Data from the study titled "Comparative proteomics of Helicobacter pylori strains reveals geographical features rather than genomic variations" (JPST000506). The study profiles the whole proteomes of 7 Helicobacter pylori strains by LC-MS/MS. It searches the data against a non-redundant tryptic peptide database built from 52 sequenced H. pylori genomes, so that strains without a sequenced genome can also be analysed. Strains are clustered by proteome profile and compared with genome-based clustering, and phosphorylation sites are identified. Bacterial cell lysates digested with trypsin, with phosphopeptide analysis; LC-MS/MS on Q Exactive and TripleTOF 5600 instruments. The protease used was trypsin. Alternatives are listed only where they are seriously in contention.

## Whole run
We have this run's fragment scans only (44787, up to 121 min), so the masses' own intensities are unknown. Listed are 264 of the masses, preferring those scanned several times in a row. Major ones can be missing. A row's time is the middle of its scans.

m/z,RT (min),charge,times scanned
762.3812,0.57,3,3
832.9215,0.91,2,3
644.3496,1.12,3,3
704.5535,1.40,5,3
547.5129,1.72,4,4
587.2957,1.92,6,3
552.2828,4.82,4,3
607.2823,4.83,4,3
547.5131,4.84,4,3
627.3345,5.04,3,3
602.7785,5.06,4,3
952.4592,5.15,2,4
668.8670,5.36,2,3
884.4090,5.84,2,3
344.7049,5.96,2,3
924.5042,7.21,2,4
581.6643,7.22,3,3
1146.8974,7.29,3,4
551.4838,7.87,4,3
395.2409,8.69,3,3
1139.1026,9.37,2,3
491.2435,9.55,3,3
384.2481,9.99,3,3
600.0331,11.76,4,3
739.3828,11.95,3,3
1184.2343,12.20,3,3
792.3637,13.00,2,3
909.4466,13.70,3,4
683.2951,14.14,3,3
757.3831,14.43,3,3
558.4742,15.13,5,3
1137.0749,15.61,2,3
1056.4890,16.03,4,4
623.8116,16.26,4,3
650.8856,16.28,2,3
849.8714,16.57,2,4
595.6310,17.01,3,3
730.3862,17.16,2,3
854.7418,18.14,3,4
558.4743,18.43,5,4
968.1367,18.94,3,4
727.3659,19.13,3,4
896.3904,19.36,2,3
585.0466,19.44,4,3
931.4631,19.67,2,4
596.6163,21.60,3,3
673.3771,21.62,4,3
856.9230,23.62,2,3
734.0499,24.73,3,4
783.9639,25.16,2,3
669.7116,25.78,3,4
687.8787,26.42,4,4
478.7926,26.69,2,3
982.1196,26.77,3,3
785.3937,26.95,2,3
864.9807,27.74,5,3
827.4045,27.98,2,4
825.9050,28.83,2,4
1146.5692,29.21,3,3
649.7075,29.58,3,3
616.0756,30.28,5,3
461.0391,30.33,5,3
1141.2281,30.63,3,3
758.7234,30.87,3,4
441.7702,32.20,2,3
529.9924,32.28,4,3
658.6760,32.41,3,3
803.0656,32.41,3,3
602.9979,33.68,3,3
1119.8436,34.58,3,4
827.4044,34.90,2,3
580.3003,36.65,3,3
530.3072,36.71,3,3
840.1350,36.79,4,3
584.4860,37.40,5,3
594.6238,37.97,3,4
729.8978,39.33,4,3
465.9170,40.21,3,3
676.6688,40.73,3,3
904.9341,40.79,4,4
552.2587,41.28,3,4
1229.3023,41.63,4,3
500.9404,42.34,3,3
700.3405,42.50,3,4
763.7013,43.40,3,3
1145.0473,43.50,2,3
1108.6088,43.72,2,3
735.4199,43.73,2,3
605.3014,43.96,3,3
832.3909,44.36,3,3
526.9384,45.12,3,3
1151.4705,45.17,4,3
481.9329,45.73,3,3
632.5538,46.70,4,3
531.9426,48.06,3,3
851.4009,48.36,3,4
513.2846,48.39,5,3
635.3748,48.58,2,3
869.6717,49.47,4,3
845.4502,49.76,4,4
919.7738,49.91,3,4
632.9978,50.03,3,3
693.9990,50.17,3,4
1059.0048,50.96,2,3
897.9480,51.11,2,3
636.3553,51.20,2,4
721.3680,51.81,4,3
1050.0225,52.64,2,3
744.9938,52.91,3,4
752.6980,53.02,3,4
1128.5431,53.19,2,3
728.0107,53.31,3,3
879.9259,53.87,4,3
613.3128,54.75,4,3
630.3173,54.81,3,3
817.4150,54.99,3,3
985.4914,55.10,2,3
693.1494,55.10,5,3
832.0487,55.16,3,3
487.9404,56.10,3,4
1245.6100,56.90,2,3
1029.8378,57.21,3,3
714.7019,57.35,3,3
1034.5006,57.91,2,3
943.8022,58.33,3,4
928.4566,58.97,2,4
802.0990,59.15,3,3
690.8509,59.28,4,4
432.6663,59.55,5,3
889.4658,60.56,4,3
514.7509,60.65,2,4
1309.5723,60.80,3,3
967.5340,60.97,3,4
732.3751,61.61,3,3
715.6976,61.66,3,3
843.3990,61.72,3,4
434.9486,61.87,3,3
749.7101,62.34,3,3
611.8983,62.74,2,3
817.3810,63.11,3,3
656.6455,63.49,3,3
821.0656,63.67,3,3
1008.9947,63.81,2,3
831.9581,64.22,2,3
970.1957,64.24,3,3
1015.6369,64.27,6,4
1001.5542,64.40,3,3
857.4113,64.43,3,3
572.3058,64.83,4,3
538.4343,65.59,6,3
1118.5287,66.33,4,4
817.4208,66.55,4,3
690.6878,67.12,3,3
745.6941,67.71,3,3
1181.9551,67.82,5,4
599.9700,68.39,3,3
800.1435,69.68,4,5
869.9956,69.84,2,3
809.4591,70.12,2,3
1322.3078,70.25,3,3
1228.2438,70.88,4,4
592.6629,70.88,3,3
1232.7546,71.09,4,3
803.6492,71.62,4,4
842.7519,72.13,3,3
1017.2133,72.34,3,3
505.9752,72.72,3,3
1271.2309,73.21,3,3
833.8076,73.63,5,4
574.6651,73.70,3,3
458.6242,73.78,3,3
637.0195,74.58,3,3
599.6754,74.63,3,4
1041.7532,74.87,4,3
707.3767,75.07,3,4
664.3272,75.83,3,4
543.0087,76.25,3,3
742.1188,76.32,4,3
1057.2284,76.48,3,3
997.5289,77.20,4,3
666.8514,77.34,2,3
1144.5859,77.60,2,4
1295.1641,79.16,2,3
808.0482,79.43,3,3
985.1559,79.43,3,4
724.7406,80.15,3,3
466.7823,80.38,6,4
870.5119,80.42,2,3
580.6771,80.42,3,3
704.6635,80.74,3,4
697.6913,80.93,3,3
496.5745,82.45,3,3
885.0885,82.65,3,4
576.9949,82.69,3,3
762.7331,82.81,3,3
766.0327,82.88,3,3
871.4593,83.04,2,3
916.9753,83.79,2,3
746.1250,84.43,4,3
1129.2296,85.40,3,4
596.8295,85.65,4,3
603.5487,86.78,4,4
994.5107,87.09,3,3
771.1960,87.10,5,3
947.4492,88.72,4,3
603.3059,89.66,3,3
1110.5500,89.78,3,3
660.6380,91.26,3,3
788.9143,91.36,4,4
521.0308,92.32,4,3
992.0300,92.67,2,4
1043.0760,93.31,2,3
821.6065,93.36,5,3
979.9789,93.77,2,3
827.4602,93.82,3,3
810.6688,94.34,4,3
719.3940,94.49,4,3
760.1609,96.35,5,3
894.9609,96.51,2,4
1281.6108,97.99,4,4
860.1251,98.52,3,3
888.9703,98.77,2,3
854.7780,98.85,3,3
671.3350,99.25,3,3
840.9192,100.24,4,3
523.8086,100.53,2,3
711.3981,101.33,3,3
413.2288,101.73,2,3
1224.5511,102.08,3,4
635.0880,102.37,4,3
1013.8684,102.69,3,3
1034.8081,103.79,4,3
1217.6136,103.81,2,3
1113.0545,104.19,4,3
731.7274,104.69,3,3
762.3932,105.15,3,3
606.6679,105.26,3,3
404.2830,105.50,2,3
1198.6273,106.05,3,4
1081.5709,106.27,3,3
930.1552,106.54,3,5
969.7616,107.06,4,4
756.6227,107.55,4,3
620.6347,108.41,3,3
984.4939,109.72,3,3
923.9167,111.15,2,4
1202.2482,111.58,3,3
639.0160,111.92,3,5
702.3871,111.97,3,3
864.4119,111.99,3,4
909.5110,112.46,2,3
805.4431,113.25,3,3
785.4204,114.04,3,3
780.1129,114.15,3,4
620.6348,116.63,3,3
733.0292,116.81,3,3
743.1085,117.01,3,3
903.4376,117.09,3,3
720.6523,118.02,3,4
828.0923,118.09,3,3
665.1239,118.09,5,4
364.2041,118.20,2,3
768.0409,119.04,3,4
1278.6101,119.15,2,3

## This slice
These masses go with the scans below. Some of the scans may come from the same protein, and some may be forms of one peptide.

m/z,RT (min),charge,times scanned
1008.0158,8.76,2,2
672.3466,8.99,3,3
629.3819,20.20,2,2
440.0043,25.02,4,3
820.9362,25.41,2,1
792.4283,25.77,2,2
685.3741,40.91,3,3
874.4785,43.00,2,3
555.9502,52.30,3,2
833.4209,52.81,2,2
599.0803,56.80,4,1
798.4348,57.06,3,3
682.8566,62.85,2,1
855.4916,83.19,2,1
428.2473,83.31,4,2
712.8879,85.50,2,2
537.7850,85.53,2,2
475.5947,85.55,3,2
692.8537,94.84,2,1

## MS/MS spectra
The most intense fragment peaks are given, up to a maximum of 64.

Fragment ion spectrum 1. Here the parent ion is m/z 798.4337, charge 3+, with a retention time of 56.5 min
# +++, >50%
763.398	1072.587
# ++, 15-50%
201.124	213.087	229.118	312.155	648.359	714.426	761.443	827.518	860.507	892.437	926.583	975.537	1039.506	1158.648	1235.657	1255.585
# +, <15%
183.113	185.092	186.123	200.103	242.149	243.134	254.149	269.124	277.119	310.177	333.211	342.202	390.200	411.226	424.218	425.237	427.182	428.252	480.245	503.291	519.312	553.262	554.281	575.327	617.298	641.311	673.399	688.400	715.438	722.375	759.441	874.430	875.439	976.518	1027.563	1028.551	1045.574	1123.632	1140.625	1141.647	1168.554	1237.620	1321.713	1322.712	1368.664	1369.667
Peak labels: 333.211 y3, 519.312 y5, 648.359 y6, 761.443 y7, 860.507 y8, 975.537 y9, 1072.587 y10, 1235.657 y11, 186.123 b2, 428.252 b4, 575.327 b5, 688.400 b6, 759.441 b7, 1045.574 b10, 1158.648 b11, 1321.713 b12, 411.226 b4-17, 1027.563 b10-18, 1028.551 b10-17, 1140.625 b11-18, 312.155 int. PDV, 390.200 int. IEF, 425.237 int. PDVI, 554.281 int. PDVIE, 641.311 int. PDVIES
Best match: GKIEFLAQGTLYPDVIESVSVK
Certainty: confident
Runners-up: none
Probably mixed in: IDLSEFEPLENYK (2+, m/z 798.89): 229.118 b2, 310.177 y2, 342.202 b3, 424.218 y3, 553.262 y4, 763.398 y6, 892.437 y7, 1039.506 y8, 1168.554 y9, 1255.585 y10, 1368.664 y11

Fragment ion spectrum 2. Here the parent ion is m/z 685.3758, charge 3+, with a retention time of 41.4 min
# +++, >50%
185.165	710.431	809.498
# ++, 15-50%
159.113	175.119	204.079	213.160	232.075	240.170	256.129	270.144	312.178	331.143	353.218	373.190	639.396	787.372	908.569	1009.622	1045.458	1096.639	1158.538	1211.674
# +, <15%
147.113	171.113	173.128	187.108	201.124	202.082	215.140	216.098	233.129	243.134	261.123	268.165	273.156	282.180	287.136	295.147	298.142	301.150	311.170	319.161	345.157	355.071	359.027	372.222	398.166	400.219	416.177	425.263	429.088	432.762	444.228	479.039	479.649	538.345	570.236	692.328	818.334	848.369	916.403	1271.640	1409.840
Peak labels: 175.119 y1, 312.178 y2, 425.263 y3, 538.345 y4, 639.396 y5, 710.431 y6, 809.498 y7, 908.569 y8, 1009.622 y9, 1096.639 y10, 1211.674 y11, 213.160 b2, 373.190 b3, 444.228 b4, 185.165 a2, 159.113 int. VS-28, 171.113 int. AV, 173.128 int. TV-28, 187.108 int. VS, 201.124 int. TV, 202.082 int. SGG, 204.079 int. C(+57.02)A-28, 215.140 int. TL, 232.075 int. C(+57.02)A, 301.150 int. VSGG, 331.143 int. C(+57.02)AV, 345.157 int. LC(+57.02)A
Best match: VLC(+57.02)AVSGGVDSTVVATLLHR
Certainty: confident
Runners-up: none

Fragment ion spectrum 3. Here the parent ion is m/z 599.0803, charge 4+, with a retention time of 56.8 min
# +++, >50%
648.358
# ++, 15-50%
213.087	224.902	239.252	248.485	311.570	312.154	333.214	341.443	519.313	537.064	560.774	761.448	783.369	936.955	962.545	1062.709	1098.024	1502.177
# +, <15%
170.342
Same neutral mass as scan 1, in a different charge state and at about the same time. Recurring here: scan 1's y3, y5, y6 and y7.
Peak labels: 333.214 y3, 519.313 y5, 648.358 y6, 761.448 y7, 312.154 int. PDV
Best match: GKIEFLAQGTLYPDVIESVSVK
Certainty: tentative
Runners-up: none

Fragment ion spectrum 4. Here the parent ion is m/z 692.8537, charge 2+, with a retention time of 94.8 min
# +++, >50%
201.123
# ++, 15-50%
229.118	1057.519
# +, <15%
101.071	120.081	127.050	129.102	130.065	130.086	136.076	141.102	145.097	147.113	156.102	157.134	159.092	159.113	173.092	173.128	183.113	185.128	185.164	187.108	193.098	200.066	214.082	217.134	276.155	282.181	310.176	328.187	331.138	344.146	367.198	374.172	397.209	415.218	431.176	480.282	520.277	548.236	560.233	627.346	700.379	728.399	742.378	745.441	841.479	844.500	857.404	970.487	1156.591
Peak labels: 147.113 y1, 310.176 y2, 367.198 y3, 480.282 y4, 627.346 y5, 742.378 y6, 857.404 y7, 970.487 y8, 1057.519 y9, 1156.591 y10, 229.118 b2, 328.187 b3, 415.218 b4, 129.102 y1-18, 130.086 y1-17, 397.209 b4-18, 201.123 a2, 159.113 int. VS-28, 187.108 int. VS, 344.146 int. IDD, 431.176 int. SIDD, 120.081 imm. F, 136.076 imm. Y
Best match: DIVSIDDFLGYK
Certainty: confident
Runners-up: none

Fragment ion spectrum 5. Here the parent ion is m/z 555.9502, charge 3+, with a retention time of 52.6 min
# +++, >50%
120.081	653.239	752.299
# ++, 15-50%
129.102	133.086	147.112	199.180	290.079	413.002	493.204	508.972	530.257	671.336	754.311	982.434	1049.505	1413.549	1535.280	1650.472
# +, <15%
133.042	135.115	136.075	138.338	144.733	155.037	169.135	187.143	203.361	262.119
Peak labels: 147.112 y1, 493.204 y4, 653.239 y5, 752.299 y6, 1049.505 y9, 129.102 y1-18, 671.336 b6-17, 199.180 a2, 262.119 int. NF, 290.079 int. C(+57.02)E, 120.081 imm. F, 133.042 imm. C(cam)
Best match: ILENFALLVC(+57.02)GC(+57.02)EK
Certainty: fairly confident
Runners-up: none

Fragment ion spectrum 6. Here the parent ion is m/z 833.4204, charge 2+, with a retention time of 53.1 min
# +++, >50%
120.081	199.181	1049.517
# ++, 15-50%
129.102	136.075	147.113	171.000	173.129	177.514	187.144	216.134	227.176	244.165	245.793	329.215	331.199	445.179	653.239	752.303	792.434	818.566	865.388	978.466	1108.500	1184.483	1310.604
The same neutral mass as scan 5, at another charge. Shared peaks include scan 5's y1, y5, y6 and y9.
Peak labels: 147.113 y1, 653.239 y5, 752.303 y6, 865.388 y7, 978.466 y8, 1049.517 y9, 1310.604 y11, 227.176 b2, 129.102 y1-18, 199.181 a2, 120.081 imm. F
Best match: ILENFALLVC(+57.02)GC(+57.02)EK
Certainty: confident
Runners-up: none

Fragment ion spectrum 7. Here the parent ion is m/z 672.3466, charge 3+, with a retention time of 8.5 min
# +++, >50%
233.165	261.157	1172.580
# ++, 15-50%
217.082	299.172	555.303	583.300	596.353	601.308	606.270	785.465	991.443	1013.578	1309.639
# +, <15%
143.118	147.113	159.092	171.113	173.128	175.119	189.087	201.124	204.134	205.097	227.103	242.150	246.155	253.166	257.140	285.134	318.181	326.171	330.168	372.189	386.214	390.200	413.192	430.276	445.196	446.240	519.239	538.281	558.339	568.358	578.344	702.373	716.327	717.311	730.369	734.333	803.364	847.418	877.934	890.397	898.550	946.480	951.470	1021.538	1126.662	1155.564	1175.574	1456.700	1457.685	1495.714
Peak labels: 147.113 y1, 204.134 y2, 390.200 y4, 519.239 y5, 606.270 y6, 734.333 y7, 847.418 y8, 946.480 y9, 1172.580 y11, 1309.639 y12, 1456.700 y13, 951.470 y17(2+), 261.157 b2, 318.181 b3, 877.934 b15(2+), 372.189 y4-18, 716.327 y7-18, 717.311 y7-17, 1155.564 y11-17, 233.165 a2, 143.118 int. GL-28, 171.113 int. GL, 189.087 int. SE-28, 205.097 int. FG, 217.082 int. SE, 227.103 int. PE, 242.150 int. LQ, 257.140 int. FH-28, 285.134 int. FH, 299.172 int. GLQ, 326.171 int. PEV, 413.192 int. QFH, 446.240 int. FGLQ
Best match: IFGLQFHPEVIQSEEGGK
Certainty: confident
Runners-up: none

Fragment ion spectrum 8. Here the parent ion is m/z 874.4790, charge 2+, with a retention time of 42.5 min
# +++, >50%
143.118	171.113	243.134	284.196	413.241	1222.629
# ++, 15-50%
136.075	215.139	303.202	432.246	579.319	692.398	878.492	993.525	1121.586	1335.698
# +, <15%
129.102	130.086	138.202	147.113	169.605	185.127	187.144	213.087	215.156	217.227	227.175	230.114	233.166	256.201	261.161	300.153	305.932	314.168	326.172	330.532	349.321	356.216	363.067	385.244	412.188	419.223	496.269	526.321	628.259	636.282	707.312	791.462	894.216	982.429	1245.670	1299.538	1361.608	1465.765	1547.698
Peak labels: 147.113 y1, 303.202 y3, 432.246 y4, 579.319 y5, 692.398 y6, 791.462 y7, 878.492 y8, 993.525 y9, 1121.586 y10, 1222.629 y11, 1335.698 y12, 171.113 b2, 284.196 b3, 413.241 b4, 526.321 b5, 129.102 y1-18, 130.086 y1-17, 143.118 a2, 256.201 a3, 385.244 a4, 187.144 int. IT-28, 215.139 int. IT, 230.114 int. TQ, 233.166 int. IF-28, 243.134 int. LE, 261.161 int. IF, 356.216 int. LEI
Best match: AVLEITQDSVIFEGVK
Certainty: confident
Runners-up: none

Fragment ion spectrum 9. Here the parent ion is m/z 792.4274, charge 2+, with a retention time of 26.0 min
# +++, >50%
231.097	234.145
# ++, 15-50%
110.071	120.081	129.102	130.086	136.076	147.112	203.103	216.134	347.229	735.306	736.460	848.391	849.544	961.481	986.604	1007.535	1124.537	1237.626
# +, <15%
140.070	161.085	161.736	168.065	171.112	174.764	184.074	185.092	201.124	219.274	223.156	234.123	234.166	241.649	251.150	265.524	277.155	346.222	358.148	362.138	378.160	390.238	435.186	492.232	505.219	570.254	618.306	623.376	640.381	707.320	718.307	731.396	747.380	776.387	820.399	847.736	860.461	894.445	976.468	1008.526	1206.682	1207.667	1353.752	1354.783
Peak labels: 147.112 y1, 234.145 y2, 347.229 y3, 623.376 y5, 736.460 y6, 849.544 y7, 986.604 y8, 1206.682 y10, 1353.752 y11, 231.097 b2, 378.160 b3, 435.186 b4, 735.306 b6, 848.391 b7, 961.481 b8, 1124.537 b9, 1237.626 b10, 129.102 y1-18, 130.086 y1-17, 216.134 y2-18, 203.103 a2, 820.399 a7, 201.124 int. IS, 223.156 int. HI-28, 251.150 int. HI, 277.155 int. IY, 358.148 int. GYH, 390.238 int. IIY, 505.219 int. FGYH, 110.071 imm. H, 120.081 imm. F, 136.076 imm. Y
Best match: TEFGYHIIYLISK
Certainty: confident
Runners-up: none

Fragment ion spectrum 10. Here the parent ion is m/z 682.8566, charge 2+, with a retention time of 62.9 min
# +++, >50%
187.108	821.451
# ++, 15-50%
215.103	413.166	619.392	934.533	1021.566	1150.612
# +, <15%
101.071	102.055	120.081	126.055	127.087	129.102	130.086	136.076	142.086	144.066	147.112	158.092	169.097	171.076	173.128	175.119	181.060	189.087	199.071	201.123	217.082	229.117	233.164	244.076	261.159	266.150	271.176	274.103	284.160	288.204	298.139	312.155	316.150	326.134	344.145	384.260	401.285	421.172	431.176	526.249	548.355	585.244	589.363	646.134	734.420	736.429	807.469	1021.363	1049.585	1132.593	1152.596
Peak labels: 175.119 y1, 288.204 y2, 401.285 y3, 548.355 y4, 619.392 y5, 734.420 y6, 821.451 y7, 934.533 y8, 1021.566 y9, 1150.612 y10, 215.103 b2, 344.145 b3, 431.176 b4, 158.092 y1-17, 271.176 y2-17, 384.260 y3-17, 1132.593 y10-18, 326.134 b3-18, 413.166 b4-18, 526.249 b5-18, 187.108 a2, 316.150 a3, 173.128 int. SI-28, 189.087 int. ES-28, 199.071 int. ES-18, 201.123 int. SI, 217.082 int. ES, 229.117 int. VE, 233.164 int. FL-28, 261.159 int. FL, 274.103 int. SDA, 421.172 int. SDAF, 102.055 imm. E, 120.081 imm. F
Best match: DVESISDAFLLR
Certainty: confident
Runners-up: none

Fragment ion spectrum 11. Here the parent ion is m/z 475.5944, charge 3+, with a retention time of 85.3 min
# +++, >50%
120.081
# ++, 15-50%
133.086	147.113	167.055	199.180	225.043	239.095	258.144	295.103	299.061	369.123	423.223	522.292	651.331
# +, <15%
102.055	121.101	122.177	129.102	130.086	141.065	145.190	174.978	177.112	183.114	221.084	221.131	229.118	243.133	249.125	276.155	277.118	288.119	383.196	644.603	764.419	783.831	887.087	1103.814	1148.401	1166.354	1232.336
Peak labels: 147.113 y1, 276.155 y2, 423.223 y3, 522.292 y4, 651.331 y5, 764.419 y6, 129.102 y1-18, 130.086 y1-17, 258.144 y2-18, 199.180 a2, 229.118 int. EV, 243.133 int. IE, 249.125 int. TF, 277.118 int. FE, 288.119 int. GET, 102.055 imm. E, 120.081 imm. F
Best match: IIGETFIEVFEK
Certainty: confident
Runners-up: none

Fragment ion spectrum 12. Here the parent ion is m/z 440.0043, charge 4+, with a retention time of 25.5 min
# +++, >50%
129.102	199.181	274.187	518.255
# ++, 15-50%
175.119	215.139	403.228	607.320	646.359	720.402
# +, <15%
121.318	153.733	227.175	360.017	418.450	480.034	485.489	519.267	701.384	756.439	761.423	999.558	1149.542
Peak labels: 175.119 y1, 274.187 y2, 403.228 y3, 518.255 y4, 227.175 b2, 199.181 a2, 756.439 int. PLRELF
Best match: LIEPLRELFKDEVR
Certainty: confident
Runners-up: none

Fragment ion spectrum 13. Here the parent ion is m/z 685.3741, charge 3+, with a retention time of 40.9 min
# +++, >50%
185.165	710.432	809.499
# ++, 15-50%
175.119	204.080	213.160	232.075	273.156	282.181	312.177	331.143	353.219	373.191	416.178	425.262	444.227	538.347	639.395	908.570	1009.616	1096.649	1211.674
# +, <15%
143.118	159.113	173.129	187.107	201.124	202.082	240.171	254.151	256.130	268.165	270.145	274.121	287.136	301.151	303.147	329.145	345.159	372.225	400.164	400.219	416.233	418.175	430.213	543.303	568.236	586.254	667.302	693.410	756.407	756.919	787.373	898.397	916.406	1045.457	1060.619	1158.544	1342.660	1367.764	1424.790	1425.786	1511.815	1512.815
The same precursor as scan 2. Recurring here: that scan's y4, y5, y6, y7, y8, y9, y10 and y11.
Peak labels: 175.119 y1, 312.177 y2, 425.262 y3, 538.347 y4, 639.395 y5, 710.432 y6, 809.499 y7, 908.570 y8, 1009.616 y9, 1096.649 y10, 1211.674 y11, 1367.764 y13, 1424.790 y14, 1511.815 y15, 756.407 y15(2+), 213.160 b2, 373.191 b3, 444.227 b4, 693.410 y6-17, 185.165 a2, 416.233 a4, 159.113 int. VS-28, 173.129 int. TV-28, 187.107 int. VS, 201.124 int. TV, 202.082 int. SGG, 204.080 int. C(+57.02)A-28, 232.075 int. C(+57.02)A, 274.121 int. LC(+57.02), 301.151 int. VSGG, 329.145 int. GGVD, 331.143 int. C(+57.02)AV, 345.159 int. LC(+57.02)A, 418.175 int. C(+57.02)AVS, 1425.786 y14 iso1, 1512.815 y15 iso1
Best match: VLC(+57.02)AVSGGVDSTVVATLLHR
Certainty: confident
Runners-up: none

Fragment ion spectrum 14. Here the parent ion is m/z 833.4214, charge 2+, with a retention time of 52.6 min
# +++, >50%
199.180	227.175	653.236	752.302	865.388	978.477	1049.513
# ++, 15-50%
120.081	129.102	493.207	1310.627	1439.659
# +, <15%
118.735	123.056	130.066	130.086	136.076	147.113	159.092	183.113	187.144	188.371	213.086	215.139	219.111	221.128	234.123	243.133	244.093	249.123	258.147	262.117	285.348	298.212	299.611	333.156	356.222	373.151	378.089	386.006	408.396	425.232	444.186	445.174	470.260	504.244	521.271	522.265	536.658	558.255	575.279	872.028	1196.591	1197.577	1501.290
Same neutral mass as scan 5, at another charge and at about the same time. The peaks in common include scan 5's y1, y4, y5, y6 and y9.
Peak labels: 147.113 y1, 493.207 y4, 653.236 y5, 752.302 y6, 865.388 y7, 978.477 y8, 1049.513 y9, 1196.591 y10, 1310.627 y11, 1439.659 y12, 227.175 b2, 356.222 b3, 470.260 b4, 129.102 y1-18, 130.086 y1-17, 258.147 y2-18, 199.180 a2, 215.139 int. LE-28, 219.111 int. FA, 234.123 int. NF-28, 243.133 int. LE, 244.093 int. EN, 262.117 int. NF, 298.212 int. ALL, 333.156 int. NFA, 378.089 int. C(+57.02)GC(+57.02), 504.244 int. LENF, 120.081 imm. F
Best match: ILENFALLVC(+57.02)GC(+57.02)EK
Certainty: confident
Runners-up: none

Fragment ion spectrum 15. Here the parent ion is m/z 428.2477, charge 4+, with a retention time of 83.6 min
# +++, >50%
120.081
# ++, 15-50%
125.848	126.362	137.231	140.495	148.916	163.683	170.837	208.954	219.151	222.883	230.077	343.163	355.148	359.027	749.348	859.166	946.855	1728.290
Peak labels: 230.077 b2, 343.163 b3, 120.081 imm. F
Best match: DNLIAVFVDHGLLRK
Certainty: tentative
Runners-up: none

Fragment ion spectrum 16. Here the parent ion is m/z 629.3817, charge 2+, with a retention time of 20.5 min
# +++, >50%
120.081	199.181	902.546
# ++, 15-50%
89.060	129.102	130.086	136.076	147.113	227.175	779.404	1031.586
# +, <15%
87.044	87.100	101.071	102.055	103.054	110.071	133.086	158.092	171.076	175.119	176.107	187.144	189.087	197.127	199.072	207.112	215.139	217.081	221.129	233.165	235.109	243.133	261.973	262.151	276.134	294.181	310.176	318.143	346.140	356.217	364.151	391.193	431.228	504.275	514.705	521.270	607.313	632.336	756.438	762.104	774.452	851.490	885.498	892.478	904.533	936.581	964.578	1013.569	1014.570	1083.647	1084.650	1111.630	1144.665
Peak labels: 147.113 y1, 294.181 y2, 902.546 y7, 1031.586 y8, 1144.665 y9, 227.175 b2, 356.217 b3, 851.490 b7, 964.578 b8, 1111.630 b9, 129.102 y1-18, 130.086 y1-17, 1013.569 y8-18, 1014.570 y8-17, 199.181 a2, 936.581 a8, 1083.647 a9, 215.139 int. IE-28, 243.133 int. IE, 756.438 int. PLRELF, 102.055 imm. E, 120.081 imm. F, 1084.650 a9 iso1
Best match: LIEPLRELFK
Certainty: confident
Runners-up: none

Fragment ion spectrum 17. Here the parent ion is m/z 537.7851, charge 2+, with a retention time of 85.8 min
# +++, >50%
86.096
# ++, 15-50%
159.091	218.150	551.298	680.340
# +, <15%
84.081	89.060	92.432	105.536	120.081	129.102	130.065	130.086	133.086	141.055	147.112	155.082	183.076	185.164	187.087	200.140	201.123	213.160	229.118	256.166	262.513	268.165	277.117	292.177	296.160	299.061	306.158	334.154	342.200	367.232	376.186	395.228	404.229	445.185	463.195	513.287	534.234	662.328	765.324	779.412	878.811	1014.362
Peak labels: 147.112 y1, 218.150 y2, 404.229 y3, 551.298 y4, 680.340 y5, 779.412 y6, 183.076 b2, 296.160 b3, 395.228 b4, 129.102 y1-18, 130.086 y1-17, 200.140 y2-18, 201.123 y2-17, 662.328 y5-18, 155.082 a2, 268.165 a3, 367.232 a4, 185.164 int. LV-28, 213.160 int. LV, 229.118 int. VE, 277.117 int. EF, 306.158 int. FW-28, 334.154 int. FW, 342.200 int. LVE, 376.186 int. VEF, 445.185 int. EFW-18, 463.195 int. EFW, 534.234 int. EFWA, 84.081 imm. K-17, 86.096 imm. L/I, 120.081 imm. F, 159.091 imm. W
Best match: (-17.03)-QALVEFWAK
Certainty: confident
Runners-up: none

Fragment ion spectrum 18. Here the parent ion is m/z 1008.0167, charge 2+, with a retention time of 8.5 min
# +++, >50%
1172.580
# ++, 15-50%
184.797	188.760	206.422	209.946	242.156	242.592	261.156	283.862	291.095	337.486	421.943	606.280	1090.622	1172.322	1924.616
The same neutral mass as scan 7, at another charge and at about the same time. Shared peaks include scan 7's b2, y6 and y11.
Peak labels: 606.280 y6, 1172.580 y11, 261.156 b2
Best match: IFGLQFHPEVIQSEEGGK
Certainty: tentative
Runners-up: none

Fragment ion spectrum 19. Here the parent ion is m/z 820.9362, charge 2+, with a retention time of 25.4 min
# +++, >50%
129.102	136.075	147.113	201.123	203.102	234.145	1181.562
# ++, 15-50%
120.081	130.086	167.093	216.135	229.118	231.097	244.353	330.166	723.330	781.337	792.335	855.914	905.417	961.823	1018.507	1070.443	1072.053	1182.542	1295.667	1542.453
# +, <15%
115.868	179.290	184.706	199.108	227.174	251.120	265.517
Relative to scan 9, the neutral mass is about 57.02 Da heavier. Shared peaks include scan 9's b2, y1 and y2. Moved by the same mass: that scan's b6 to 792.335, b7 to 905.417, b8 to 1018.507, b9 to 1181.562.
Peak labels: 147.113 y1, 234.145 y2, 231.097 b2, 792.335 b6, 905.417 b7, 1018.507 b8, 1181.562 b9, 129.102 y1-18, 130.086 y1-17, 216.135 y2-18, 203.102 a2, 201.123 int. IS, 227.174 int. II, 120.081 imm. F, 136.075 imm. Y
Best match: TEFGYH(+57.02)IIYLISK
Certainty: leaning
Runners-up: none

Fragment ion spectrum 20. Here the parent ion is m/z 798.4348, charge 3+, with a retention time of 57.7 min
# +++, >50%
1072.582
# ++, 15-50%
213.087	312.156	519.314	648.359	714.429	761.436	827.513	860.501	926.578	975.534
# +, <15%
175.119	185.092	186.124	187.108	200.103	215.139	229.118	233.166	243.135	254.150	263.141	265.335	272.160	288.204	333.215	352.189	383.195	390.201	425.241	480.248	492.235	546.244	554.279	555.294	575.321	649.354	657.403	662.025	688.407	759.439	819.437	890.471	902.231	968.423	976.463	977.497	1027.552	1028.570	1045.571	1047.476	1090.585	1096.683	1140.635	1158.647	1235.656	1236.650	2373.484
Same precursor as scan 1. The peaks in common include that scan's y3, y5, y6, y7, y8, y9, y10 and y11.
Peak labels: 333.215 y3, 519.314 y5, 648.359 y6, 761.436 y7, 860.501 y8, 975.534 y9, 1072.582 y10, 1235.656 y11, 186.124 b2, 575.321 b5, 688.407 b6, 759.439 b7, 1045.571 b10, 1158.647 b11, 1027.552 b10-18, 1140.635 b11-18, 185.092 int. PD-28, 187.108 int. SV, 200.103 int. AQ, 213.087 int. PD, 215.139 int. TL, 243.135 int. IE, 254.150 int. GTL-18, 272.160 int. GTL, 312.156 int. PDV, 390.201 int. IEF, 425.241 int. PDVI, 554.279 int. PDVIE, 1236.650 y11 iso1
Best match: GKIEFLAQGTLYPDVIESVSVK
Certainty: confident
Runners-up: none

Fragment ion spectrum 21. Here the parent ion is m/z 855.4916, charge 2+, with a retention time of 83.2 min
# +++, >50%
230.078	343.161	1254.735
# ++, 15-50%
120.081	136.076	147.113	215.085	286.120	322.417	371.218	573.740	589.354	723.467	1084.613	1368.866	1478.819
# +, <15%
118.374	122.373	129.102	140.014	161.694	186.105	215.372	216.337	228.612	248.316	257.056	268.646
Peak labels: 147.113 y1, 723.467 y6, 1254.735 y11, 230.078 b2, 343.161 b3, 129.102 y1-18, 120.081 imm. F
Best match: DNLIAVFVDHGLLRK
Certainty: fairly confident
Runners-up: none

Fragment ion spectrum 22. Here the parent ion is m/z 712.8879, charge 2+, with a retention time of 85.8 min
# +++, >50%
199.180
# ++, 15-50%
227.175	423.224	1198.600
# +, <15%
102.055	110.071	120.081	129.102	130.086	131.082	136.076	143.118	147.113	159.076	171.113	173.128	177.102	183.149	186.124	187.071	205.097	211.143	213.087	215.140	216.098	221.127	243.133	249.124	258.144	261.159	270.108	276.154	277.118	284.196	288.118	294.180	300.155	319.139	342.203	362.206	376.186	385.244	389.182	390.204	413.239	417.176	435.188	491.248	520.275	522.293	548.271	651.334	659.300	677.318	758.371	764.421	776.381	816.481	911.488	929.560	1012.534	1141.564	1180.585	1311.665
The same neutral mass as scan 11, in a different charge state and at about the same time. Shared peaks include scan 11's y1, y2, y3, y4, y5 and y6.
Peak labels: 147.113 y1, 276.154 y2, 423.224 y3, 522.293 y4, 651.334 y5, 764.421 y6, 911.488 y7, 1012.534 y8, 1198.600 y10, 227.175 b2, 284.196 b3, 413.239 b4, 129.102 y1-18, 130.086 y1-17, 258.144 y2-18, 1180.585 y10-18, 199.180 a2, 385.244 a4, 143.118 int. IG-28, 159.076 int. GE-28, 171.113 int. IG, 187.071 int. GE, 215.140 int. IE-28, 221.127 int. TF-28, 243.133 int. IE, 249.124 int. TF, 261.159 int. FI, 270.108 int. GET-18, 277.118 int. FE, 288.118 int. GET, 300.155 int. IGE, 342.203 int. IEV, 362.206 int. TFI, 376.186 int. EVF, 390.204 int. FIE, 435.188 int. GETF, 491.248 int. ETFI, 102.055 imm. E, 120.081 imm. F
Best match: IIGETFIEVFEK
Certainty: confident
Runners-up: none

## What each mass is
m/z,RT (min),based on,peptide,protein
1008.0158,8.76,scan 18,IFGLQFHPEVIQSEEGGK (uncertain),"guaA, if the peptide is right"
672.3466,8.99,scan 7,IFGLQFHPEVIQSEEGGK,guaA
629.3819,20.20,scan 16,LIEPLRELFK,guaA
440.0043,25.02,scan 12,LIEPLRELFKDEVR,guaA
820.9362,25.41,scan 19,TEFGYH(+57.02)IIYLISK (uncertain),"jhp_0161 (or a close relative), if the peptide is right"
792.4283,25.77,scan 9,TEFGYHIIYLISK,jhp_0161 (or a close relative)
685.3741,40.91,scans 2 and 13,VLC(+57.02)AVSGGVDSTVVATLLHR,guaA
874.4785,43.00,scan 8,AVLEITQDSVIFEGVK,a variant or close relative of guaA
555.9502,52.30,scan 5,ILENFALLVC(+57.02)GC(+57.02)EK,guaA
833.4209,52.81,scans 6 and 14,ILENFALLVC(+57.02)GC(+57.02)EK,guaA
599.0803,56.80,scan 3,GKIEFLAQGTLYPDVIESVSVK (uncertain),"guaA, if the peptide is right"
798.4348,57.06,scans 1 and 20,GKIEFLAQGTLYPDVIESVSVK,guaA
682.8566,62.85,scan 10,DVESISDAFLLR,HP_0415 (or a close relative)
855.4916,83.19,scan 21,DNLIAVFVDHGLLRK,guaA
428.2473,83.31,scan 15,DNLIAVFVDHGLLRK (uncertain),"guaA, if the peptide is right"
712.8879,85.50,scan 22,IIGETFIEVFEK,guaA
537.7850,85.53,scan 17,(-17.03)-QALVEFWAK,jhp_0161 (or a close relative)
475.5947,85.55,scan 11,IIGETFIEVFEK,guaA
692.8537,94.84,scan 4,DIVSIDDFLGYK,HP_0415 (or a close relative)

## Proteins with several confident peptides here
- Scans 1, 2, 5, 6, 7, 8, 11, 12, 13, 14, 16, 20, 21 and 22: 9 peptides of GMP synthase [glutamine-hydrolyzing] (guaA, A0ABD7CDR7) or of its close relatives. Scans 3, 15 and 18 may belong here too.
- Scans 4 and 10: 2 peptides of Uncharacterized MscS family protein HP_0415 (HP_0415, O25170). These scans cover residues 148-159 and 536-547 of its 623 residues. Each could also come from a close relative.
- Scans 9 and 17: 2 peptides of Putative peptidyl-prolyl cis-trans isomerase jhp_0161 (jhp_0161, Q9ZMQ7). These scans cover residues 116-124 and 242-254 of its 299 residues. Each could also come from a close relative. Scan 19 may belong here too.